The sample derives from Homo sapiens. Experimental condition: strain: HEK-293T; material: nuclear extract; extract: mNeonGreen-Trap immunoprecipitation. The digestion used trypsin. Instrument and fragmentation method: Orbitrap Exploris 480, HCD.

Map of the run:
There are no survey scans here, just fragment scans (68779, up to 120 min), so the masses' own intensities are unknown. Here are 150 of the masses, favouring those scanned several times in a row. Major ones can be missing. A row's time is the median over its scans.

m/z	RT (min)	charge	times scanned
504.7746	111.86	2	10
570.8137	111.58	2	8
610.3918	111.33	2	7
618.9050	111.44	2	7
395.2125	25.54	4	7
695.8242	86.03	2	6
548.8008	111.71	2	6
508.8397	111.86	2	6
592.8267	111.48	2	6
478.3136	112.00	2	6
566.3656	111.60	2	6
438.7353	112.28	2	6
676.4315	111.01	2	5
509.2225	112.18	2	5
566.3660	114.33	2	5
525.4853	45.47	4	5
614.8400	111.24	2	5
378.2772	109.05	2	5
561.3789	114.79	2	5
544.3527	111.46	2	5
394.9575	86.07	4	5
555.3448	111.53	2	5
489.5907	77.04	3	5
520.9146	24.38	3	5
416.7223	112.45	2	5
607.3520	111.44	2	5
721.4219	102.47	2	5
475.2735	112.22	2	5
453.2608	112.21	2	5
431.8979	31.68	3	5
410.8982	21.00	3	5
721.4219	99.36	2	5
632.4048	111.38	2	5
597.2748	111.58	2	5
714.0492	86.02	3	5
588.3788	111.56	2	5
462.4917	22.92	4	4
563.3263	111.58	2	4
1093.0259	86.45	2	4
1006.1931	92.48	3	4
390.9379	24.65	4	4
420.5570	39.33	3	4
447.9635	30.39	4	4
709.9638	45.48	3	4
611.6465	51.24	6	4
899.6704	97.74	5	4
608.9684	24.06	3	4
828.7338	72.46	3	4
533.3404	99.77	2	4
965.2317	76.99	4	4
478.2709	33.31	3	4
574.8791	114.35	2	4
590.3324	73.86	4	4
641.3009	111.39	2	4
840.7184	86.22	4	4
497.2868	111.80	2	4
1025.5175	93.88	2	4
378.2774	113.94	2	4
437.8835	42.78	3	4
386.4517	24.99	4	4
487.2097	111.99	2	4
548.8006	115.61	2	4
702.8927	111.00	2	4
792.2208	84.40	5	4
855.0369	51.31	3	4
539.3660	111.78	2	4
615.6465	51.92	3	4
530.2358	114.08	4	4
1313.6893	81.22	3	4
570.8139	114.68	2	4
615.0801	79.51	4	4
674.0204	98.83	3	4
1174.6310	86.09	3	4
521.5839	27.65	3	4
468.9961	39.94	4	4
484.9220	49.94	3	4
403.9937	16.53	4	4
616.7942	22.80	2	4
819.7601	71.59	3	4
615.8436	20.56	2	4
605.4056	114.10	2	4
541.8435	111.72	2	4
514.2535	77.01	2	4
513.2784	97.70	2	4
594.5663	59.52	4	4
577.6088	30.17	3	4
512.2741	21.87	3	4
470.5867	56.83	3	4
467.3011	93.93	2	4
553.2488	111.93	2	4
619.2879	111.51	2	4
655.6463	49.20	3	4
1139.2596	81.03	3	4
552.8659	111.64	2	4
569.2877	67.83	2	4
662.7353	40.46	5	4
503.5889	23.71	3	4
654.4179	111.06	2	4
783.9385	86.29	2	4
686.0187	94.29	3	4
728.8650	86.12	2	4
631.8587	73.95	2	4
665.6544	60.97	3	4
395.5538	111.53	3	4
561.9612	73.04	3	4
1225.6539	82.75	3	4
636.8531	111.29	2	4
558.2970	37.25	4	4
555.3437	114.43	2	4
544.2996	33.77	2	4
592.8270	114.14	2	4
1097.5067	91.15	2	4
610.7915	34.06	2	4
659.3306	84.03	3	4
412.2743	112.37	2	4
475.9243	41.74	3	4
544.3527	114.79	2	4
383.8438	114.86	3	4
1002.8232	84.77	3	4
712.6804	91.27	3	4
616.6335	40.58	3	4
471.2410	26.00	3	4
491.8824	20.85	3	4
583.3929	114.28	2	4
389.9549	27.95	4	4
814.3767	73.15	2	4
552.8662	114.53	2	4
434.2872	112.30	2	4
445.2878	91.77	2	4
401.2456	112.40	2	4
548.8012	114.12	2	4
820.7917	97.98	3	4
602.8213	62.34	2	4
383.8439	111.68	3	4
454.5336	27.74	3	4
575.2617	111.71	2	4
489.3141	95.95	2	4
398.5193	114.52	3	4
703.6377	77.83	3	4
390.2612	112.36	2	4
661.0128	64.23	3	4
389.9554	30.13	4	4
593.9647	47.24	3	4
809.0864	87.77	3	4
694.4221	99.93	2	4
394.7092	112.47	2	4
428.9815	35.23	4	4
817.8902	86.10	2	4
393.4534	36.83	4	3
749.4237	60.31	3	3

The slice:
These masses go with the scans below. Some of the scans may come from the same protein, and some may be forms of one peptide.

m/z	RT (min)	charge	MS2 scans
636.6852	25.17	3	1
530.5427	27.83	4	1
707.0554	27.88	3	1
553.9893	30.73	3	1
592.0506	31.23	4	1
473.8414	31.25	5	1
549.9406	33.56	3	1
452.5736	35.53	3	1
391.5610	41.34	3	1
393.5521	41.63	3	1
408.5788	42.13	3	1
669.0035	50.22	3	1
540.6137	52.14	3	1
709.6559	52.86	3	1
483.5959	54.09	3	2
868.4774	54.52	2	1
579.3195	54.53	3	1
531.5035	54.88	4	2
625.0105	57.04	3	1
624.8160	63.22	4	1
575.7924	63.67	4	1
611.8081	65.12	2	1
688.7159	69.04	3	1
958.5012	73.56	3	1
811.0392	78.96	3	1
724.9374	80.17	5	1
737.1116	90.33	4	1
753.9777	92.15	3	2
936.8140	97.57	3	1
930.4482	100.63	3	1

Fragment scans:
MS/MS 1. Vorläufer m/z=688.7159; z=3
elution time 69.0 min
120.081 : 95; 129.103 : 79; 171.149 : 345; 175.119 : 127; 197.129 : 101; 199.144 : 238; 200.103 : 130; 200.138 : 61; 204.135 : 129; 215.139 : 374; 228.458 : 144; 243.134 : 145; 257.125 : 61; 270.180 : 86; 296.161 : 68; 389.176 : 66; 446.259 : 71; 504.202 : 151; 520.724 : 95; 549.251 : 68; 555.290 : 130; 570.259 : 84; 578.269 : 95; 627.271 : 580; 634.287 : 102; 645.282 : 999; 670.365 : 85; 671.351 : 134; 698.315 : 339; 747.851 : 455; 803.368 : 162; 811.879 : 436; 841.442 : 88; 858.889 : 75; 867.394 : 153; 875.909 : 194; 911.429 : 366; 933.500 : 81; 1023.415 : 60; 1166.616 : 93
Hits:
1. VVALSELSVHNENLLLEGK [strong, 90%]
Peak assignments: 129.103 = y1-H2O, 171.149 = a2, 199.144 = b2, 204.135 = y2, 270.180 = b3, 446.259 = y4, 841.442 = y15(2+), 933.500 = y17(2+), 1166.616 = y10

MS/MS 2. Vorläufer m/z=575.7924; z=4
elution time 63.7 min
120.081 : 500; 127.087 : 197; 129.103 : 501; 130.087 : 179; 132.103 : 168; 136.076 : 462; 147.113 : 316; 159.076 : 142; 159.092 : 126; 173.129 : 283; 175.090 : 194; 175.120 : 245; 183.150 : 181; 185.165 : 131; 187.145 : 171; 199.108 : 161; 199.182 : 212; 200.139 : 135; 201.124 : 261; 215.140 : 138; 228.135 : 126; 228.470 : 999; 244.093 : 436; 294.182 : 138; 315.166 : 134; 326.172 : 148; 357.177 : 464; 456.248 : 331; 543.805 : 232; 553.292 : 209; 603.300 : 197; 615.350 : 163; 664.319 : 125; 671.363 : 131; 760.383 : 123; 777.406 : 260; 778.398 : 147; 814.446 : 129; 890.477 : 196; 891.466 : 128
Hits:
1. NEIVPIDSNLDAEILQDHHK [very strong, 99%]
Peak assignments: 129.103 = y1-H2O, 130.087 = y1-NH3, 147.113 = y1, 244.093 = b2, 315.166 = int(SNL), 326.172 = int(PID), 357.177 = b3, 456.248 = b4, 553.292 = b5, 603.300 = y10(2+), 664.319 = y5, 760.383 = y13(2+), 777.406 = y6, 890.477 = y7

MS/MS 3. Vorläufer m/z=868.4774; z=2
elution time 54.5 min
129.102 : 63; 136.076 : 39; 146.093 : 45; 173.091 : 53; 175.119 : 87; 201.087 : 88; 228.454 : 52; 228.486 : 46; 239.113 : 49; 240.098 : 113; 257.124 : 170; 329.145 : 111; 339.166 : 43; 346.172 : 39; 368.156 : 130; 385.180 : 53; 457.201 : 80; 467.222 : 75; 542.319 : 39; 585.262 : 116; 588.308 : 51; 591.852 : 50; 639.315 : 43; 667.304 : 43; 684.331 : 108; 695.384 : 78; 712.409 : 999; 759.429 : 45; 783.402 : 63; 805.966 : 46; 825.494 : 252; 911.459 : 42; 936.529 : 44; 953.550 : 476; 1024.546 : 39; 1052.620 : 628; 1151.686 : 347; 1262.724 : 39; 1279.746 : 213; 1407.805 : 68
Hits:
1. AEQQQVVQIPQQALR [very strong, 99%]
Peak assignments: 173.091 = a2, 175.119 = y1, 201.087 = b2, 257.124 = int(QQ), 329.145 = b3, 385.180 = int(QQQ), 457.201 = b4, 585.262 = b5, 667.304 = b6-NH3, 684.331 = b6, 695.384 = y6-NH3, 712.409 = y6, 783.402 = b7, 825.494 = y7, 911.459 = b8, 936.529 = y8-NH3, 953.550 = y8, 1024.546 = b9, 1052.620 = y9, 1151.686 = y10, 1262.724 = y11-NH3, 1279.746 = y11, 1407.805 = y12

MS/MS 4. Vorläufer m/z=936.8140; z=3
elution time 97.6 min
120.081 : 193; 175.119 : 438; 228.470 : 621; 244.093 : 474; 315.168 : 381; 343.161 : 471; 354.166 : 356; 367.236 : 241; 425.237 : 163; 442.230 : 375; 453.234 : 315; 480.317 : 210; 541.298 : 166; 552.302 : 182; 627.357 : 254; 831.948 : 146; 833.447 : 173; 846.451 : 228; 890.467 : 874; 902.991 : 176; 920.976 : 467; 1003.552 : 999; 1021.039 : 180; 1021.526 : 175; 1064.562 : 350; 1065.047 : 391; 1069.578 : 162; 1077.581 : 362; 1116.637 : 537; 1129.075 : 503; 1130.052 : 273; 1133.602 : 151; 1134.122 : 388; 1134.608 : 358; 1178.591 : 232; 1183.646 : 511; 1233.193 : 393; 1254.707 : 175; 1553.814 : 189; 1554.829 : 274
Hits:
1. [Gln->pyro-Glu]-QLEVVESSIPSVGLVEENEDRLIDR [strong, 90%]
Peak assignments: 175.119 = y1, 354.166 = b3, 425.237 = a4, 453.234 = b4, 552.302 = b5, 920.976 = y16(2+), 1021.039 = y18(2+), 1064.562 = y19(2+), 1129.075 = y20(2+), 1178.591 = y21(2+)

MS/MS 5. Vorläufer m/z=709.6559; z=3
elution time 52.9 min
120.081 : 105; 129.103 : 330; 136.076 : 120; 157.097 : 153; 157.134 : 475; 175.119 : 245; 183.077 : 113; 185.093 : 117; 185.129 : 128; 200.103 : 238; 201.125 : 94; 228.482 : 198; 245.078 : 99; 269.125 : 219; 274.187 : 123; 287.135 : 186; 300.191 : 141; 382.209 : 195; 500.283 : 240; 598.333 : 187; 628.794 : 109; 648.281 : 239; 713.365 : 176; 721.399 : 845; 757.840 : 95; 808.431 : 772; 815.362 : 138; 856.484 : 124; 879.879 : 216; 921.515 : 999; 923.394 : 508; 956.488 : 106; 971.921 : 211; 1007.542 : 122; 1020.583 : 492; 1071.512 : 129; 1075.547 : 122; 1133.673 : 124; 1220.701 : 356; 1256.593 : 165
Hits:
1. ALPSEDEEGQDDKDFYLR [very strong, 99%]
Peak assignments: 120.081 = F immonium, 136.076 = Y immonium, 157.134 = a2, 175.119 = y1, 185.129 = b2, 598.333 = y4, 648.281 = y16(3+), 713.365 = y5, 757.840 = y12(2+), 815.362 = y13(2+), 879.879 = y14(2+), 923.394 = y15(2+), 956.488 = y7, 971.921 = y16(2+), 1071.512 = y8, 1256.593 = y10

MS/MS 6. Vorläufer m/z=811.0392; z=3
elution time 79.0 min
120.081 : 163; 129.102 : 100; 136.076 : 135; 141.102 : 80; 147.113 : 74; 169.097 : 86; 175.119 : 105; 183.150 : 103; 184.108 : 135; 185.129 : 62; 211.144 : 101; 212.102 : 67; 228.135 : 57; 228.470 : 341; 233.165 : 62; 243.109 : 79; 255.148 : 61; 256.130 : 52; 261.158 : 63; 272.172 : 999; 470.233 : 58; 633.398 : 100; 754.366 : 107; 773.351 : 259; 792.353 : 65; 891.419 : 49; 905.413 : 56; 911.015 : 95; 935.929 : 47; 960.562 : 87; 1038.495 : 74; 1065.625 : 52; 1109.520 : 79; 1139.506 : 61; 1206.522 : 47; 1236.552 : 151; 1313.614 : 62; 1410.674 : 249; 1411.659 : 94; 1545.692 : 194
Hits:
1. DTPASVDSIPLEWDHDYDLSR [strong, 90%]
Peak assignments: 136.076 = Y immonium, 175.119 = y1, 773.351 = y12(2+), 905.413 = y7, 1206.522 = y9, 1411.659 = b13, 1545.692 = y12
Probable second peptide in the scan: NPPGFAFVEFEDPR (2+), giving 212.102 = b2, 272.172 = y2, 792.353 = y6, 891.419 = y7, 1038.495 = y8, 1109.520 = y9, 1313.614 = y11, 1410.674 = y12

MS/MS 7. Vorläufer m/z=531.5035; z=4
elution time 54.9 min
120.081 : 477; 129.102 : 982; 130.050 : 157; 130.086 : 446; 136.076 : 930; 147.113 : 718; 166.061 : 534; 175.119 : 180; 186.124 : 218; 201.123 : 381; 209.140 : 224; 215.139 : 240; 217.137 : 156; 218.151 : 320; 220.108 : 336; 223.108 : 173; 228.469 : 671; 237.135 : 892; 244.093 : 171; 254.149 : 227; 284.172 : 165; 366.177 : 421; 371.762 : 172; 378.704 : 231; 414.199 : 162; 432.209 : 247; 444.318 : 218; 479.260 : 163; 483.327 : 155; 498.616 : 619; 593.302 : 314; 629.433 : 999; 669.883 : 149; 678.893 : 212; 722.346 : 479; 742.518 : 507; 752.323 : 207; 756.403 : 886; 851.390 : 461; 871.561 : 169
Hits:
1. KESSVGGEDLDSYPDFLHK [weak, 60%]
Peak assignments: 120.081 = F immonium, 129.102 = y1-H2O, 130.086 = y1-NH3, 136.076 = Y immonium, 147.113 = y1, 244.093 = int(GGE), 284.172 = y2, 378.704 = y6(2+), 414.199 = b4-H2O, 432.209 = b4, 756.403 = y6
Probable second peptide in the scan: VHELNEEIGKLLAK (3+), giving 218.151 = y2, 237.135 = b2, 366.177 = b3, 444.318 = y4, 479.260 = b4, 593.302 = b5, 629.433 = y6, 722.346 = b6, 742.518 = y7, 851.390 = b7, 871.561 = y8

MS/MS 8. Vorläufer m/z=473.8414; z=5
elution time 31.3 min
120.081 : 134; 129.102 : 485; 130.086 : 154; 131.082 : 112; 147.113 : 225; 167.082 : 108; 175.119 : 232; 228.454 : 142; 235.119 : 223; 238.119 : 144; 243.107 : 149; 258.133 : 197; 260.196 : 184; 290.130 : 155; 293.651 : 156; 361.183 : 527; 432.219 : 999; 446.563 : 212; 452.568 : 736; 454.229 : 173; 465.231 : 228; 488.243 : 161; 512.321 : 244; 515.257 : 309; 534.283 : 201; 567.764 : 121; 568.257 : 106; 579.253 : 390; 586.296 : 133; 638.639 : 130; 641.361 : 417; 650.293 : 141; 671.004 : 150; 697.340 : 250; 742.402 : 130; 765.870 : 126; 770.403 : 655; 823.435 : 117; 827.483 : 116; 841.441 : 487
Hits:
1. VPSAPHFVHPNDHANREAELK [strong, 90%]
Peak assignments: 120.081 = F immonium, 129.102 = y1-H2O, 130.086 = y1-NH3, 147.113 = y1, 260.196 = y2, 465.231 = y12(3+), 534.283 = y9(2+), 638.639 = y16(3+), 671.004 = y17(3+), 697.340 = y12(2+), 765.870 = y13(2+), 841.441 = y7-H2O
Probable second peptide in the scan: IRELEEAM[Oxidation]AGER (3+), giving 175.119 = y1, 361.183 = y3, 432.219 = y4, 512.321 = b4, 579.253 = y5, 641.361 = b5, 650.293 = y6, 770.403 = b6

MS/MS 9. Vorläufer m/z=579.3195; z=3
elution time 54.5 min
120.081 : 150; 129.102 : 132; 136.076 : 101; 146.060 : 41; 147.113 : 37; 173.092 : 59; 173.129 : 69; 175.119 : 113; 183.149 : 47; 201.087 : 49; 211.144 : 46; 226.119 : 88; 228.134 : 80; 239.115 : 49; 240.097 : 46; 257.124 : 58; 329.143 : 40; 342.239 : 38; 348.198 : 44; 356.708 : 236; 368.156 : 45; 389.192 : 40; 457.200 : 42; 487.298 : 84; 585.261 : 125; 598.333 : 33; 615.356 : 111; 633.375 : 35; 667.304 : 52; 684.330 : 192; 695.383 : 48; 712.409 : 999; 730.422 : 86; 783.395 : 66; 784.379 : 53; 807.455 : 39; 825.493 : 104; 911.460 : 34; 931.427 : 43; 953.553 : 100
Same neutral mass as scan 3, at another charge and at about the same time. Shared peaks include that scan's b5, b6, b7, b8, y1, y6, y7 and y8.
Hits:
1. AEQQQVVQIPQQALR [very strong, 99%]
Peak assignments: 173.092 = a2, 175.119 = y1, 183.149 = int(IP-CO), 201.087 = b2, 211.144 = int(IP), 226.119 = int(PQ), 228.134 = int(QV), 257.124 = int(QQ), 329.143 = b3, 348.198 = y6-NH3(2+), 356.708 = y6(2+), 457.200 = b4, 487.298 = y4, 585.261 = b5, 598.333 = y5-NH3, 615.356 = y5, 667.304 = b6-NH3, 684.330 = b6, 695.383 = y6-NH3, 712.409 = y6, 783.395 = b7, 825.493 = y7, 911.460 = b8, 953.553 = y8

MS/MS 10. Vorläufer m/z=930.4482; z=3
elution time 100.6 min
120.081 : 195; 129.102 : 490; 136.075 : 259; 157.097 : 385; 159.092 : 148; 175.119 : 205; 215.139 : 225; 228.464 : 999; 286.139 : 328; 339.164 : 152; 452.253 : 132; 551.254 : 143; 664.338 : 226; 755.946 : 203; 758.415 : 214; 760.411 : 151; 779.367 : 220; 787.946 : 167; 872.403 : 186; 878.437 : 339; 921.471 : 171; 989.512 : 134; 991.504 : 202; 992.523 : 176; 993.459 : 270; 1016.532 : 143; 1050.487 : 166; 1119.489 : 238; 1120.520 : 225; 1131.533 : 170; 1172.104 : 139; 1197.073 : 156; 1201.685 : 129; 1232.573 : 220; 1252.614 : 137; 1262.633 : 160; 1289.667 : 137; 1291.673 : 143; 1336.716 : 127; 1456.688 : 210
Hits:
1. GVELEYILETWSHLDEDQQELSR [strong, 90%]
Peak assignments: 129.102 = a2, 136.075 = Y immonium, 157.097 = b2, 159.092 = W immonium, 175.119 = y1, 286.139 = b3, 779.367 = b13(2+), 872.403 = y14(2+), 993.459 = y16(2+), 1119.489 = y9, 1131.533 = y18(2+), 1232.573 = y10, 1252.614 = y20(2+)

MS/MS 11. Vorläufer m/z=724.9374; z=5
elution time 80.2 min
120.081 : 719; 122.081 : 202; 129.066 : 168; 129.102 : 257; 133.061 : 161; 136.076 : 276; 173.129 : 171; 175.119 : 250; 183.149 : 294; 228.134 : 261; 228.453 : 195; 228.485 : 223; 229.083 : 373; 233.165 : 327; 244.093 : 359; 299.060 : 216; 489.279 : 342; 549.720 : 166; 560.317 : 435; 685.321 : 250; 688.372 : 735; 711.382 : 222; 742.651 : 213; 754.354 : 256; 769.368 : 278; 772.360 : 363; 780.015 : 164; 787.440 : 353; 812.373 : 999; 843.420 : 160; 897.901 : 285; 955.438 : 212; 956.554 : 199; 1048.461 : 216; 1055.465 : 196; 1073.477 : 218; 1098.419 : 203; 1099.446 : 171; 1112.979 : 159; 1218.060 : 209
Hits:
1. SGRDTPASVDSIPLEWDHDYDLSRDLESAMSR [strong, 90%]
Peak assignments: 136.076 = Y immonium, 175.119 = y1, 685.321 = b7, 754.354 = b8-H2O, 772.360 = b8, 780.015 = y19(3+), 812.373 = y20(3+), 897.901 = y15(2+), 955.438 = y16(2+), 1048.461 = y17(2+), 1055.465 = b11-H2O, 1073.477 = b11, 1112.979 = y18(2+), 1218.060 = y20(2+)

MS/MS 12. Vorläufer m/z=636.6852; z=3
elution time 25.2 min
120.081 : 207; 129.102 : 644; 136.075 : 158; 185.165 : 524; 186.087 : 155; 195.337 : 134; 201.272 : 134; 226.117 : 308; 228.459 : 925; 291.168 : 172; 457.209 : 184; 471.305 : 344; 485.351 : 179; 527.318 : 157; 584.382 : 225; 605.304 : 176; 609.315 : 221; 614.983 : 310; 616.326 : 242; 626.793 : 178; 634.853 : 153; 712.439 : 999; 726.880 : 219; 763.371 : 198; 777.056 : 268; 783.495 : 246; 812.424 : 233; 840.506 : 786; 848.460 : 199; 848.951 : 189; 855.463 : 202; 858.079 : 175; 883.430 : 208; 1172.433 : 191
Hits:
1. VIDKGAGGGGAGQGAGALARPK [strong, 90%]
Peak assignments: 129.102 = y1-H2O, 185.165 = a2, 186.087 = int(GAG), 471.305 = y4, 584.382 = y5, 712.439 = y7, 726.880 = y18(2+), 783.495 = y8, 812.424 = b10, 840.506 = y9, 848.460 = y20(2+)

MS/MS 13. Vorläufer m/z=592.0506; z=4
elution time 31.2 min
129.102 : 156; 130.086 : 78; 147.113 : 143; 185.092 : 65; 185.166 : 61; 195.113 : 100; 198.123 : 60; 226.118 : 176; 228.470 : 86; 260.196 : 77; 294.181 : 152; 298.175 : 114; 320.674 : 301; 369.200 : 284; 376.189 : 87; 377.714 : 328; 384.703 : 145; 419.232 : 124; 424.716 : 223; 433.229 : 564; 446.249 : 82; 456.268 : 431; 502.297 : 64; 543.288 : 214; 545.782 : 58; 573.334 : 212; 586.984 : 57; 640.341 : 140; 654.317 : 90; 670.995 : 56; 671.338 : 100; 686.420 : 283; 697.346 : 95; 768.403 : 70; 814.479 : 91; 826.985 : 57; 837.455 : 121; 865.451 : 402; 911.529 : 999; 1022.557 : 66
Same neutral mass as scan 8, in a different charge state and at about the same time. The peaks in common include scan 8's y1, y2, y12(2+) and y17(3+).
Hits:
1. VPSAPHFVHPNDHANREAELK [weak, 60%]
Peak assignments: 129.102 = y1-H2O, 130.086 = y1-NH3, 147.113 = y1, 260.196 = y2, 670.995 = y17(3+), 697.346 = y12(2+)
Probable second peptide in the scan: RKEEPPQPQLANGALK (3+), giving 502.297 = y5, 543.288 = b4, 573.334 = y6, 640.341 = b5, 686.420 = y7, 814.479 = y8, 865.451 = b7, 911.529 = y9

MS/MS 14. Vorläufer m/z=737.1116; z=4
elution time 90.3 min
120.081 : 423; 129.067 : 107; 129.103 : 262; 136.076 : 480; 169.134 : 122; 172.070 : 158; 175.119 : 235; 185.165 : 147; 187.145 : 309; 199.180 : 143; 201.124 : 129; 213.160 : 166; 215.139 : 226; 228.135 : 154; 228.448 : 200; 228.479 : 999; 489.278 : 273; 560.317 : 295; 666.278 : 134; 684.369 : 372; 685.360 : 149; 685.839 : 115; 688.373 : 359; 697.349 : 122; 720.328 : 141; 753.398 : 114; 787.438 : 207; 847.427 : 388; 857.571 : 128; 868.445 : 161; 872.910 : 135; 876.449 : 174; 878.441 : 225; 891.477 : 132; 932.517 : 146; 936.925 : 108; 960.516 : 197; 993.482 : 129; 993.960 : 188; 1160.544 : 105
Hits:
1. RGVELEYILETWSHLDEDQQELSR [weak, 60%]
Peak assignments: 136.076 = Y immonium, 175.119 = y1, 684.369 = b6, 720.328 = y12-NH3(2+), 847.427 = b7, 932.517 = a8, 936.925 = y15(2+), 960.516 = b8

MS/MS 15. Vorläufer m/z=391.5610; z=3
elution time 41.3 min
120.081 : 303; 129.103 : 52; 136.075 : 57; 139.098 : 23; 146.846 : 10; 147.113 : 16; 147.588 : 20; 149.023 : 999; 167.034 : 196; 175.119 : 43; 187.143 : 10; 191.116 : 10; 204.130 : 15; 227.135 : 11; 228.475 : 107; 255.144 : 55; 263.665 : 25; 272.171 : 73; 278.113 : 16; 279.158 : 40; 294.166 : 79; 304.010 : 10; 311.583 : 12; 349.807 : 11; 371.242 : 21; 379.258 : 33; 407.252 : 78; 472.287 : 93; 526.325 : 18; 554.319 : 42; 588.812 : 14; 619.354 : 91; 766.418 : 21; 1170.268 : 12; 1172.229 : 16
Hits:
1. RHLFFTVPR [very strong, 99%]
Peak assignments: 120.081 = F immonium, 147.588 = b2(2+), 175.119 = y1, 204.130 = b3(2+), 255.144 = y2-NH3, 272.171 = y2, 294.166 = b2, 371.242 = y3, 379.258 = a3, 407.252 = b3, 472.287 = y4, 526.325 = a4, 554.319 = b4, 619.354 = y5, 766.418 = y6

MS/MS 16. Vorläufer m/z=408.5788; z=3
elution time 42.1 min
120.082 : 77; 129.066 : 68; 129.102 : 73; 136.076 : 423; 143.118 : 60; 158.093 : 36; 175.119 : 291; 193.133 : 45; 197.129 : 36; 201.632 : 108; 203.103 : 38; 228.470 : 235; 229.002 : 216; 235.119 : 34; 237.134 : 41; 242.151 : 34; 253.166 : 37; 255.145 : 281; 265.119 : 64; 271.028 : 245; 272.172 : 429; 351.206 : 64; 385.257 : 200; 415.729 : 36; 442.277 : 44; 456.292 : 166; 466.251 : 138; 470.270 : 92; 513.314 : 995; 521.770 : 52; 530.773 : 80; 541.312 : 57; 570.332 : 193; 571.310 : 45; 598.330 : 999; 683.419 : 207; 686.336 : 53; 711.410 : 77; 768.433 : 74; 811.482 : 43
Hits:
1. LRAEAGLGALPR [very strong, 99%]
Peak assignments: 129.066 = int(AG), 158.093 = y1-NH3, 175.119 = y1, 193.133 = y3(2+), 242.151 = int(AGL), 253.166 = b2-NH3, 255.145 = y2-NH3, 272.172 = y2, 385.257 = y3, 442.277 = a4, 456.292 = y4, 470.270 = b4, 513.314 = y5, 541.312 = b5, 570.332 = a6, 598.330 = b6, 683.419 = y7, 711.410 = b7, 768.433 = b8

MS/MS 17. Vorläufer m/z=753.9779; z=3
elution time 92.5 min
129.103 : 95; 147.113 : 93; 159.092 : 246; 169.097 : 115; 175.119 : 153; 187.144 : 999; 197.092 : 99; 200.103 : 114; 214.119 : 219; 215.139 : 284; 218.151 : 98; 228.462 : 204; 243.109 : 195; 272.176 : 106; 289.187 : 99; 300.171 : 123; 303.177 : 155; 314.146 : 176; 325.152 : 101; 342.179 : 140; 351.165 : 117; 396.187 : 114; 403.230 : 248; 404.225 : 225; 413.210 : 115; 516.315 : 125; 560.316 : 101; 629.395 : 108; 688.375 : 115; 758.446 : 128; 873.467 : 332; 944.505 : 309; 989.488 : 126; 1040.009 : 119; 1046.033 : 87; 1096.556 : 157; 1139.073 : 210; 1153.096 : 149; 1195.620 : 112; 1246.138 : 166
Hits: no reliable match

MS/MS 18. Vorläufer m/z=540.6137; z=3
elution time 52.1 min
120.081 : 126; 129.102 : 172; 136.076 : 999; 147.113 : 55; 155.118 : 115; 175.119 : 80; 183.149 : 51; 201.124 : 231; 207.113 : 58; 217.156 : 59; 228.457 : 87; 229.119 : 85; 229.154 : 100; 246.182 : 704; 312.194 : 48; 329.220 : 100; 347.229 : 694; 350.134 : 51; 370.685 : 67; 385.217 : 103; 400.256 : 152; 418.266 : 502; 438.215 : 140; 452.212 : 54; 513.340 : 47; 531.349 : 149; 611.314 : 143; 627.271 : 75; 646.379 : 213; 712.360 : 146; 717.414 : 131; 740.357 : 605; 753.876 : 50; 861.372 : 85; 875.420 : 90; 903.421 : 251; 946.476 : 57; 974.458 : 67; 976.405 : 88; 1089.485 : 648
Hits:
1. AKM[Oxidation]EEQGLADASLLK [moderate, 65%]
Peak assignments: 129.102 = y1-H2O, 147.113 = y1, 452.212 = b8(2+), 513.340 = y5-H2O, 531.349 = y5, 646.379 = y6, 717.414 = y7, 875.420 = a8, 903.421 = b8, 974.458 = b9, 1089.485 = b10

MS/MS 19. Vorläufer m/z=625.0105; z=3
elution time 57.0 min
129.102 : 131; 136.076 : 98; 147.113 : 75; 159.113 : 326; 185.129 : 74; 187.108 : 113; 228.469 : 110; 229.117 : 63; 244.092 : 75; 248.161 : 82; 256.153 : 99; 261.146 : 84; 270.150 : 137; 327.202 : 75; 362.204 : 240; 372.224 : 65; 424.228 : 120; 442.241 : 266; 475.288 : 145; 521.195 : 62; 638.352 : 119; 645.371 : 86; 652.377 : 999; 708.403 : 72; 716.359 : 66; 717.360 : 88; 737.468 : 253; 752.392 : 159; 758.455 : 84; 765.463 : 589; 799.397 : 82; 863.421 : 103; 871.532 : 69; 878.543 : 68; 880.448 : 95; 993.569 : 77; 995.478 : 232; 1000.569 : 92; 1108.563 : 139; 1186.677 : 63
Hits:
1. RTPSPLILDQNYINTK [very strong, 99%]
Peak assignments: 129.102 = y1-H2O, 136.076 = Y immonium, 147.113 = y1, 229.117 = int(LD), 244.092 = int(DQ), 248.161 = y2, 261.146 = b5-H2O(2+), 270.150 = b5(2+), 362.204 = y3, 424.228 = b4-H2O, 442.241 = b4, 475.288 = y4, 521.195 = int(DQNY), 638.352 = y5, 652.377 = b6, 737.468 = a7, 752.392 = y6, 765.463 = b7, 863.421 = y7-NH3, 878.543 = b8, 880.448 = y7, 993.569 = b9, 995.478 = y8, 1108.563 = y9

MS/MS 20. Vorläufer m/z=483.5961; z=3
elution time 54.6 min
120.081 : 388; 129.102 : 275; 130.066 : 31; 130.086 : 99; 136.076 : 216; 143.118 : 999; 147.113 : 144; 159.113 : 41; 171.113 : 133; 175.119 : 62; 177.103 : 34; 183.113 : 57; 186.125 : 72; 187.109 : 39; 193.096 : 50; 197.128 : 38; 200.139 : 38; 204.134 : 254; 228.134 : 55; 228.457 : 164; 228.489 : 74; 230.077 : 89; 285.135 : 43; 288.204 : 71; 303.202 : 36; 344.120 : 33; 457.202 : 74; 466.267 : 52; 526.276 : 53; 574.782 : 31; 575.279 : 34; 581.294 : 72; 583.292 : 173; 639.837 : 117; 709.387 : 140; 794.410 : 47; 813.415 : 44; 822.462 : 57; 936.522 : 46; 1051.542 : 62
Hits:
1. GILNDNIKDYVGK [very strong, 99%]
Peak assignments: 129.102 = y1-H2O, 130.086 = y1-NH3, 136.076 = Y immonium, 143.118 = a2, 147.113 = y1, 171.113 = b2, 186.125 = y2-H2O, 187.109 = y2-NH3, 200.139 = int(LN-CO), 204.134 = y2, 228.134 = int(LN), 230.077 = int(ND), 303.202 = y3, 344.120 = int(NDN), 457.202 = int(LNDN), 466.267 = y4, 526.276 = y9(2+), 574.782 = y10-NH3(2+), 575.279 = y10-NH3(2+)+i, 581.294 = y5, 583.292 = y10(2+), 639.837 = y11(2+), 709.387 = y6, 822.462 = y7, 936.522 = y8, 1051.542 = y9

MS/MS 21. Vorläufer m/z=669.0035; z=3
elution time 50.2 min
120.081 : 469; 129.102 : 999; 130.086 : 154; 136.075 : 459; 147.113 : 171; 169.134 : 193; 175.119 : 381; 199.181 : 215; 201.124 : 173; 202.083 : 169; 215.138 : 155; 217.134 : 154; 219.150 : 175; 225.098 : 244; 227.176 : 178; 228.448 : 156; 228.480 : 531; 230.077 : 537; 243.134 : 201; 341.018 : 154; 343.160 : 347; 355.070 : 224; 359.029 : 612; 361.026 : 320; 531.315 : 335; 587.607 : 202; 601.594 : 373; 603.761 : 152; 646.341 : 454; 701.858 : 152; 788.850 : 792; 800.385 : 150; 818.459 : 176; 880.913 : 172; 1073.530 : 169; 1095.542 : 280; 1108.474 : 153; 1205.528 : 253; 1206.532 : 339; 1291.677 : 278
Hits:
1. NDILEEPVDSDSTKTLTK [strong, 90%]
Peak assignments: 129.102 = y1-H2O, 130.086 = y1-NH3, 147.113 = y1, 202.083 = a2, 230.077 = b2, 343.160 = b3, 646.341 = y12(2+), 701.858 = y13-H2O(2+), 1095.542 = y10, 1291.677 = y12

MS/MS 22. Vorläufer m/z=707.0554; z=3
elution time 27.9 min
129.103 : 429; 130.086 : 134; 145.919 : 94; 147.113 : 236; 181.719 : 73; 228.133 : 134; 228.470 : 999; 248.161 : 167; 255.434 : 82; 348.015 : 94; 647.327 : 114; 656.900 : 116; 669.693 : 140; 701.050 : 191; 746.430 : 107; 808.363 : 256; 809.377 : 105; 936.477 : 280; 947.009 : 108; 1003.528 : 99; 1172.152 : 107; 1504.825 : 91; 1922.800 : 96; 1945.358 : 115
Hits:
1. INSFRKPLQVKDESSAATK [strong, 90%]
Peak assignments: 129.103 = y1-H2O, 130.086 = y1-NH3, 147.113 = y1, 228.133 = b2, 248.161 = y2, 701.050 = precursor-H2O(3+), 746.430 = b6, 808.363 = y8, 936.477 = y9, 1003.528 = y18(2+)

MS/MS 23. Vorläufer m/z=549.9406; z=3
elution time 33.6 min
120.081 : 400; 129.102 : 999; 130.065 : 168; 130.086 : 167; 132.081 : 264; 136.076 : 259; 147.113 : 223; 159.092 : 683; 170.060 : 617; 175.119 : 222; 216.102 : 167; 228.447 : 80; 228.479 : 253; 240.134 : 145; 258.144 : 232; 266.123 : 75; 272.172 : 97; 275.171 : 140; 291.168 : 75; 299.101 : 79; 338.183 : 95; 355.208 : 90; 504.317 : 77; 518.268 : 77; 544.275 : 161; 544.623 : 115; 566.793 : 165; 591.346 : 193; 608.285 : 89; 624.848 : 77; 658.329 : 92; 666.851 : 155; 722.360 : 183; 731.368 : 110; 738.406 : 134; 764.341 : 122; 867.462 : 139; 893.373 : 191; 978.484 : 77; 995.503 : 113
Hits:
1. WESLHQEFSTKQK [very strong, 99%]
Peak assignments: 120.081 = F immonium, 129.102 = y1-H2O, 130.086 = y1-NH3, 147.113 = y1, 159.092 = W immonium, 258.144 = y2-NH3, 266.123 = int(HQ), 275.171 = y2, 338.183 = int(SLH), 504.317 = y4, 544.275 = precursor-NH3(3+), 566.793 = y9(2+), 591.346 = y5, 658.329 = y11-NH3(2+), 666.851 = y11(2+), 722.360 = y12-H2O(2+), 731.368 = y12(2+), 738.406 = y6, 764.341 = b6-NH3, 867.462 = y7, 893.373 = b7-NH3, 978.484 = y8-NH3, 995.503 = y8

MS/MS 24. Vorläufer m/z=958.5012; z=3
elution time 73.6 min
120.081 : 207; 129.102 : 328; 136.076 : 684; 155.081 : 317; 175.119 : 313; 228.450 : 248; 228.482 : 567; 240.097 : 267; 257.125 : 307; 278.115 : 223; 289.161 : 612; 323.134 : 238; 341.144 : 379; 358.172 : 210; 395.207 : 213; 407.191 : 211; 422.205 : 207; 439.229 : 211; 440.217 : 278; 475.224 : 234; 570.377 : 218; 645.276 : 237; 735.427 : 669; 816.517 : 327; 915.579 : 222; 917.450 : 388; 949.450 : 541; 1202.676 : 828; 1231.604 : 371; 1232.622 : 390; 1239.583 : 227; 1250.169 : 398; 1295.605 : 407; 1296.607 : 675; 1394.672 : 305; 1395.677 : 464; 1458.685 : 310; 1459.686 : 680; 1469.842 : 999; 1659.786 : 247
Hits:
1. YGGPPPDSVYSGVQPGIGTEVFVGKIPR [strong, 90%]
Peak assignments: 120.081 = F immonium, 136.076 = Y immonium, 175.119 = y1, 278.115 = b3, 407.191 = int(PPPD), 570.377 = y5, 735.427 = y14(2+), 816.517 = y7, 915.579 = y8, 1202.676 = y11, 1250.169 = y24(2+), 1469.842 = y14

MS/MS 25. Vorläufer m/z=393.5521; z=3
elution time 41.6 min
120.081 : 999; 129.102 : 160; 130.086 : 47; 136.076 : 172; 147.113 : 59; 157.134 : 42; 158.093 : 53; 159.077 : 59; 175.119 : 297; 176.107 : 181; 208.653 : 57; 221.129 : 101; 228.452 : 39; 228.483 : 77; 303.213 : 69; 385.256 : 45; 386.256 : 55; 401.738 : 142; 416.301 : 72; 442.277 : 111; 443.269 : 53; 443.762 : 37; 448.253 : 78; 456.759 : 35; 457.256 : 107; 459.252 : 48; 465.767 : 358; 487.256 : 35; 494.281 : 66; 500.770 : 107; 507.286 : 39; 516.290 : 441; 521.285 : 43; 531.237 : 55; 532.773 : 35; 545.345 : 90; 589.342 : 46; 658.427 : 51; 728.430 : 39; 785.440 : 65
Hits:
1. FTQGRFPGLR [very strong, 99%]
Peak assignments: 120.081 = F immonium, 158.093 = y1-NH3, 175.119 = y1, 221.129 = a2, 401.738 = y7(2+), 442.277 = y4, 457.256 = y8-NH3(2+), 465.767 = y8(2+), 507.286 = y9-H2O(2+), 516.290 = y9(2+), 589.342 = y5, 785.440 = y7-NH3

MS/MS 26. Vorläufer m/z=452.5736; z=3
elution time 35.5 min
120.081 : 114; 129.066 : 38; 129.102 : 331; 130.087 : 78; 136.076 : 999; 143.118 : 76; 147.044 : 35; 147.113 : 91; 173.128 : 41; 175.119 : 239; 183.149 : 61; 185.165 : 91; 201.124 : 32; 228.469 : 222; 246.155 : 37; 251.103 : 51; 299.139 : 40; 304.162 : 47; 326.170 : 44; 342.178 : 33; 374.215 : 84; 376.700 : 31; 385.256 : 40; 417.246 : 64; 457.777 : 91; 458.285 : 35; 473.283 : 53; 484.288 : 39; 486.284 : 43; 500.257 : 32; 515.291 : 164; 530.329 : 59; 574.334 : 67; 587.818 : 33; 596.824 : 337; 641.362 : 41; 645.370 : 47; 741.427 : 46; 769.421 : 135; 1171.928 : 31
Hits:
1. YYDRLATVQAR [very strong, 99%]
Peak assignments: 136.076 = Y immonium, 173.128 = int(TV-CO), 175.119 = y1, 201.124 = int(TV), 246.155 = y2, 299.139 = a2, 374.215 = y3, 457.777 = y8(2+), 473.283 = y4, 515.291 = y9(2+), 574.334 = y5, 587.818 = y10-H2O(2+), 596.824 = y10(2+), 645.370 = y6, 741.427 = y7-NH3

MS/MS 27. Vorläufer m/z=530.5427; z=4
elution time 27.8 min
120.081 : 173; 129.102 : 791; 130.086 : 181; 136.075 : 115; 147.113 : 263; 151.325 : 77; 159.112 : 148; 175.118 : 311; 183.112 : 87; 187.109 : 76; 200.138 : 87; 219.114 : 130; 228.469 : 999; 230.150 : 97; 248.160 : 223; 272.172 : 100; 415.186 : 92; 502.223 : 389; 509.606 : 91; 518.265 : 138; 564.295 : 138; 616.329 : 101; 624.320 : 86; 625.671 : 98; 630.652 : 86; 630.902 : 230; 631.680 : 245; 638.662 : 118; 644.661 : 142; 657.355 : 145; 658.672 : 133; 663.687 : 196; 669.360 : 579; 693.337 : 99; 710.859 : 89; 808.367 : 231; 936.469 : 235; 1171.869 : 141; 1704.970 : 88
Same neutral mass as scan 22, at another charge and at about the same time. Shared peaks include that scan's y1, y2, y8 and y9.
Hits:
1. INSFRKPLQVKDESSAATK [strong, 90%]
Peak assignments: 120.081 = F immonium, 129.102 = y1-H2O, 130.086 = y1-NH3, 147.113 = y1, 187.109 = y4-NH3(2+), 200.138 = a2, 230.150 = y2-H2O, 248.160 = y2, 518.265 = y10(2+), 564.295 = y6, 669.360 = y18(3+), 693.337 = y7, 808.367 = y8, 936.469 = y9

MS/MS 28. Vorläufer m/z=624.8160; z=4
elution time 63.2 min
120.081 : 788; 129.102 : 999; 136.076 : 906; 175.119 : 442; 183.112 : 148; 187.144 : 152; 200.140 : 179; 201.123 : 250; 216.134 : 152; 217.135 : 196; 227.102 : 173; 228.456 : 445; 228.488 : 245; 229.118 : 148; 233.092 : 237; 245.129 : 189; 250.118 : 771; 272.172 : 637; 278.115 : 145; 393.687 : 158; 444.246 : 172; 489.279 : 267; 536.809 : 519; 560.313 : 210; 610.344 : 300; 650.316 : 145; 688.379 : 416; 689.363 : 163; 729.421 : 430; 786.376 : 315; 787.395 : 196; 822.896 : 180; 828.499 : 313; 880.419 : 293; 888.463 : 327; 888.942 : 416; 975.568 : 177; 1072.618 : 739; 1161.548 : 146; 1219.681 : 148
Hits:
1. NYDSKIPENSEFPFVSLKEPR [strong, 90%]
Peak assignments: 120.081 = F immonium, 136.076 = Y immonium, 175.119 = y1, 183.112 = int(SL-H2O), 201.123 = int(SL), 216.134 = int(SK), 217.135 = int(FP-CO), 227.102 = int(PE), 245.129 = int(FP), 250.118 = a2, 272.172 = y2, 278.115 = b2, 444.246 = int(DSKI), 536.809 = y9(2+), 610.344 = y10(2+), 729.421 = y6, 828.499 = y7, 888.463 = y15(2+), 975.568 = y8, 1072.618 = y9, 1161.548 = b20(2+), 1219.681 = y10

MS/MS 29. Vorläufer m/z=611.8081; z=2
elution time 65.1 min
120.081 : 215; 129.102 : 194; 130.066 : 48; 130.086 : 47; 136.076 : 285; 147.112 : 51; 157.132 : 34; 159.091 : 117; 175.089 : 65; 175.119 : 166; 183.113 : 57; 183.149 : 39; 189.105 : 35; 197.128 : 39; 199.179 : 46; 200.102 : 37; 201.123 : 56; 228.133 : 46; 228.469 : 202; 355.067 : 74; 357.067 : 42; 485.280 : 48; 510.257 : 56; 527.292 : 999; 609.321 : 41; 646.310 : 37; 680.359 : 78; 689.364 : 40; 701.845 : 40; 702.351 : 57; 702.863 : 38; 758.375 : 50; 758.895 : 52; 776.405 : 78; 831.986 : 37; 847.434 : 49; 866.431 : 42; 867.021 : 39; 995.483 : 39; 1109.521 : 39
Hits:
1. LNEWAVFSEK [very strong, 99%]
Peak assignments: 120.081 = F immonium, 129.102 = y1-H2O, 130.086 = y1-NH3, 147.112 = y1, 159.091 = W immonium, 228.133 = b2, 510.257 = y4, 609.321 = y5, 680.359 = y6, 866.431 = y7, 995.483 = y8, 1109.521 = y9

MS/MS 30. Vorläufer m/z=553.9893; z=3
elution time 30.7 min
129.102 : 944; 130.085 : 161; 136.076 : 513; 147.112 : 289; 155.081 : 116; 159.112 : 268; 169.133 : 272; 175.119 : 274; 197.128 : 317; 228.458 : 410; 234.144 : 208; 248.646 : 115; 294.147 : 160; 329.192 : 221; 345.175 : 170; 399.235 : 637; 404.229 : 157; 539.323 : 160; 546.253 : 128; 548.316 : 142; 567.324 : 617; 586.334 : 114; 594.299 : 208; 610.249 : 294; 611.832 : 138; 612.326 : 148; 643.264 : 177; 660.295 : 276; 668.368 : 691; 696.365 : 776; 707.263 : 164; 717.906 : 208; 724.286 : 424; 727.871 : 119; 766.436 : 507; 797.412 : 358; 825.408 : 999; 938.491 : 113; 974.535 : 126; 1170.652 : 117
Hits:
1. KPVLGSYRGQIVQSK [strong, 90%]
Peak assignments: 129.102 = y1-H2O, 130.085 = y1-NH3, 136.076 = Y immonium, 147.112 = y1, 234.144 = y2, 345.175 = y3-NH3, 548.316 = precursor-NH3(3+), 611.832 = y11(2+), 668.368 = y12(2+), 717.906 = y13(2+), 766.436 = y14(2+)
Probable second peptide in the scan: RIEPAEELNSNDM[Oxidation]K (3+), giving 294.147 = y2, 399.235 = b3, 567.324 = b5, 610.249 = y5, 696.365 = b6, 825.408 = b7, 938.491 = b8

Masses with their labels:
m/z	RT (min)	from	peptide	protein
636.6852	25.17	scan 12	VIDKGAGGGGAGQGAGALARPK	CBX6
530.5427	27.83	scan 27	INSFRKPLQVKDESSAATK	CKAP2
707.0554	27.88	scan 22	INSFRKPLQVKDESSAATK	CKAP2
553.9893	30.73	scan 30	KPVLGSYRGQIVQSK	CKAP2
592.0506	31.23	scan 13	VPSAPHFVHPNDHANREAELK (uncertain)	GNL3L, if the peptide is right
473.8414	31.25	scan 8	VPSAPHFVHPNDHANREAELK	GNL3L
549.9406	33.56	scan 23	WESLHQEFSTKQK	SYNE1
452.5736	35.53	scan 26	YYDRLATVQAR	TRRAP
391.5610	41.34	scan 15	RHLFFTVPR	TRRAP
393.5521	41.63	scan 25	FTQGRFPGLR	RAB39A
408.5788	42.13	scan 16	LRAEAGLGALPR	PXMP2
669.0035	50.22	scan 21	NDILEEPVDSDSTKTLTK	ZNF644
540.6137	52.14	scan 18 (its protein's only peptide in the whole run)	AKM[Oxidation]EEQGLADASLLK (uncertain)	ATXN10, if the peptide is right (rests on one peptide)
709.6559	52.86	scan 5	ALPSEDEEGQDDKDFYLR	SYNE1
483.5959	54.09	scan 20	GILNDNIKDYVGK	RSBN1L
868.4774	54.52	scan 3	AEQQQVVQIPQQALR	SP2
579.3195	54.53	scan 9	AEQQQVVQIPQQALR	SP2
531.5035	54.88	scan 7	KESSVGGEDLDSYPDFLHK (uncertain)	ZNF644, if the peptide is right
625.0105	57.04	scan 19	RTPSPLILDQNYINTK	CCNL1
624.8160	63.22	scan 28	NYDSKIPENSEFPFVSLKEPR	RSBN1L
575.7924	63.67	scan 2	NEIVPIDSNLDAEILQDHHK	SYNE1
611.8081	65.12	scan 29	LNEWAVFSEK	SYNE1
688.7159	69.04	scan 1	VVALSELSVHNENLLLEGK	SYNE1
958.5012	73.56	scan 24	YGGPPPDSVYSGVQPGIGTEVFVGKIPR	HNRNPR
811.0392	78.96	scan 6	DTPASVDSIPLEWDHDYDLSR	SYNE1
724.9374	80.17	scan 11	SGRDTPASVDSIPLEWDHDYDLSRDLESAMSR	SYNE1
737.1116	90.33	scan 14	RGVELEYILETWSHLDEDQQELSR (uncertain)	SYNE1, if the peptide is right
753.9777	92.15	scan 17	unlabelled	-
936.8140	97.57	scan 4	[Gln->pyro-Glu]-QLEVVESSIPSVGLVEENEDRLIDR	SYNE1
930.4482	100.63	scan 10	GVELEYILETWSHLDEDQQELSR	SYNE1

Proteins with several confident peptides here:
- Scans 1, 2, 4, 5, 6, 10, 11, 23 and 29: 9 peptides of Nesprin-1 (SYNE1, Q8NF91). These scans cover residues 6137-6155, 6299-6311, 6681-6728, 7779-7788, 8270-8319 and 8574-8593 of its 8797 residues. Scan 14 may belong here too.
- Scans 15 and 26: 2 peptides of Transformation/transcription domain-associated protein (TRRAP, Q9Y4A5). These scans cover residues 3565-3573 and 3615-3625 of its 3859 residues.
- Scans 20 and 28: 2 peptides of Lysine-specific demethylase RSBN1L (RSBN1L, Q6PCB5). These scans cover residues 294-306 and 312-332 of its 846 residues.
- Scans 22, 27 and 30: 2 peptides of Cytoskeleton-associated protein 2 (CKAP2, Q8WWK9). These scans cover residues 173-206 of its 683 residues.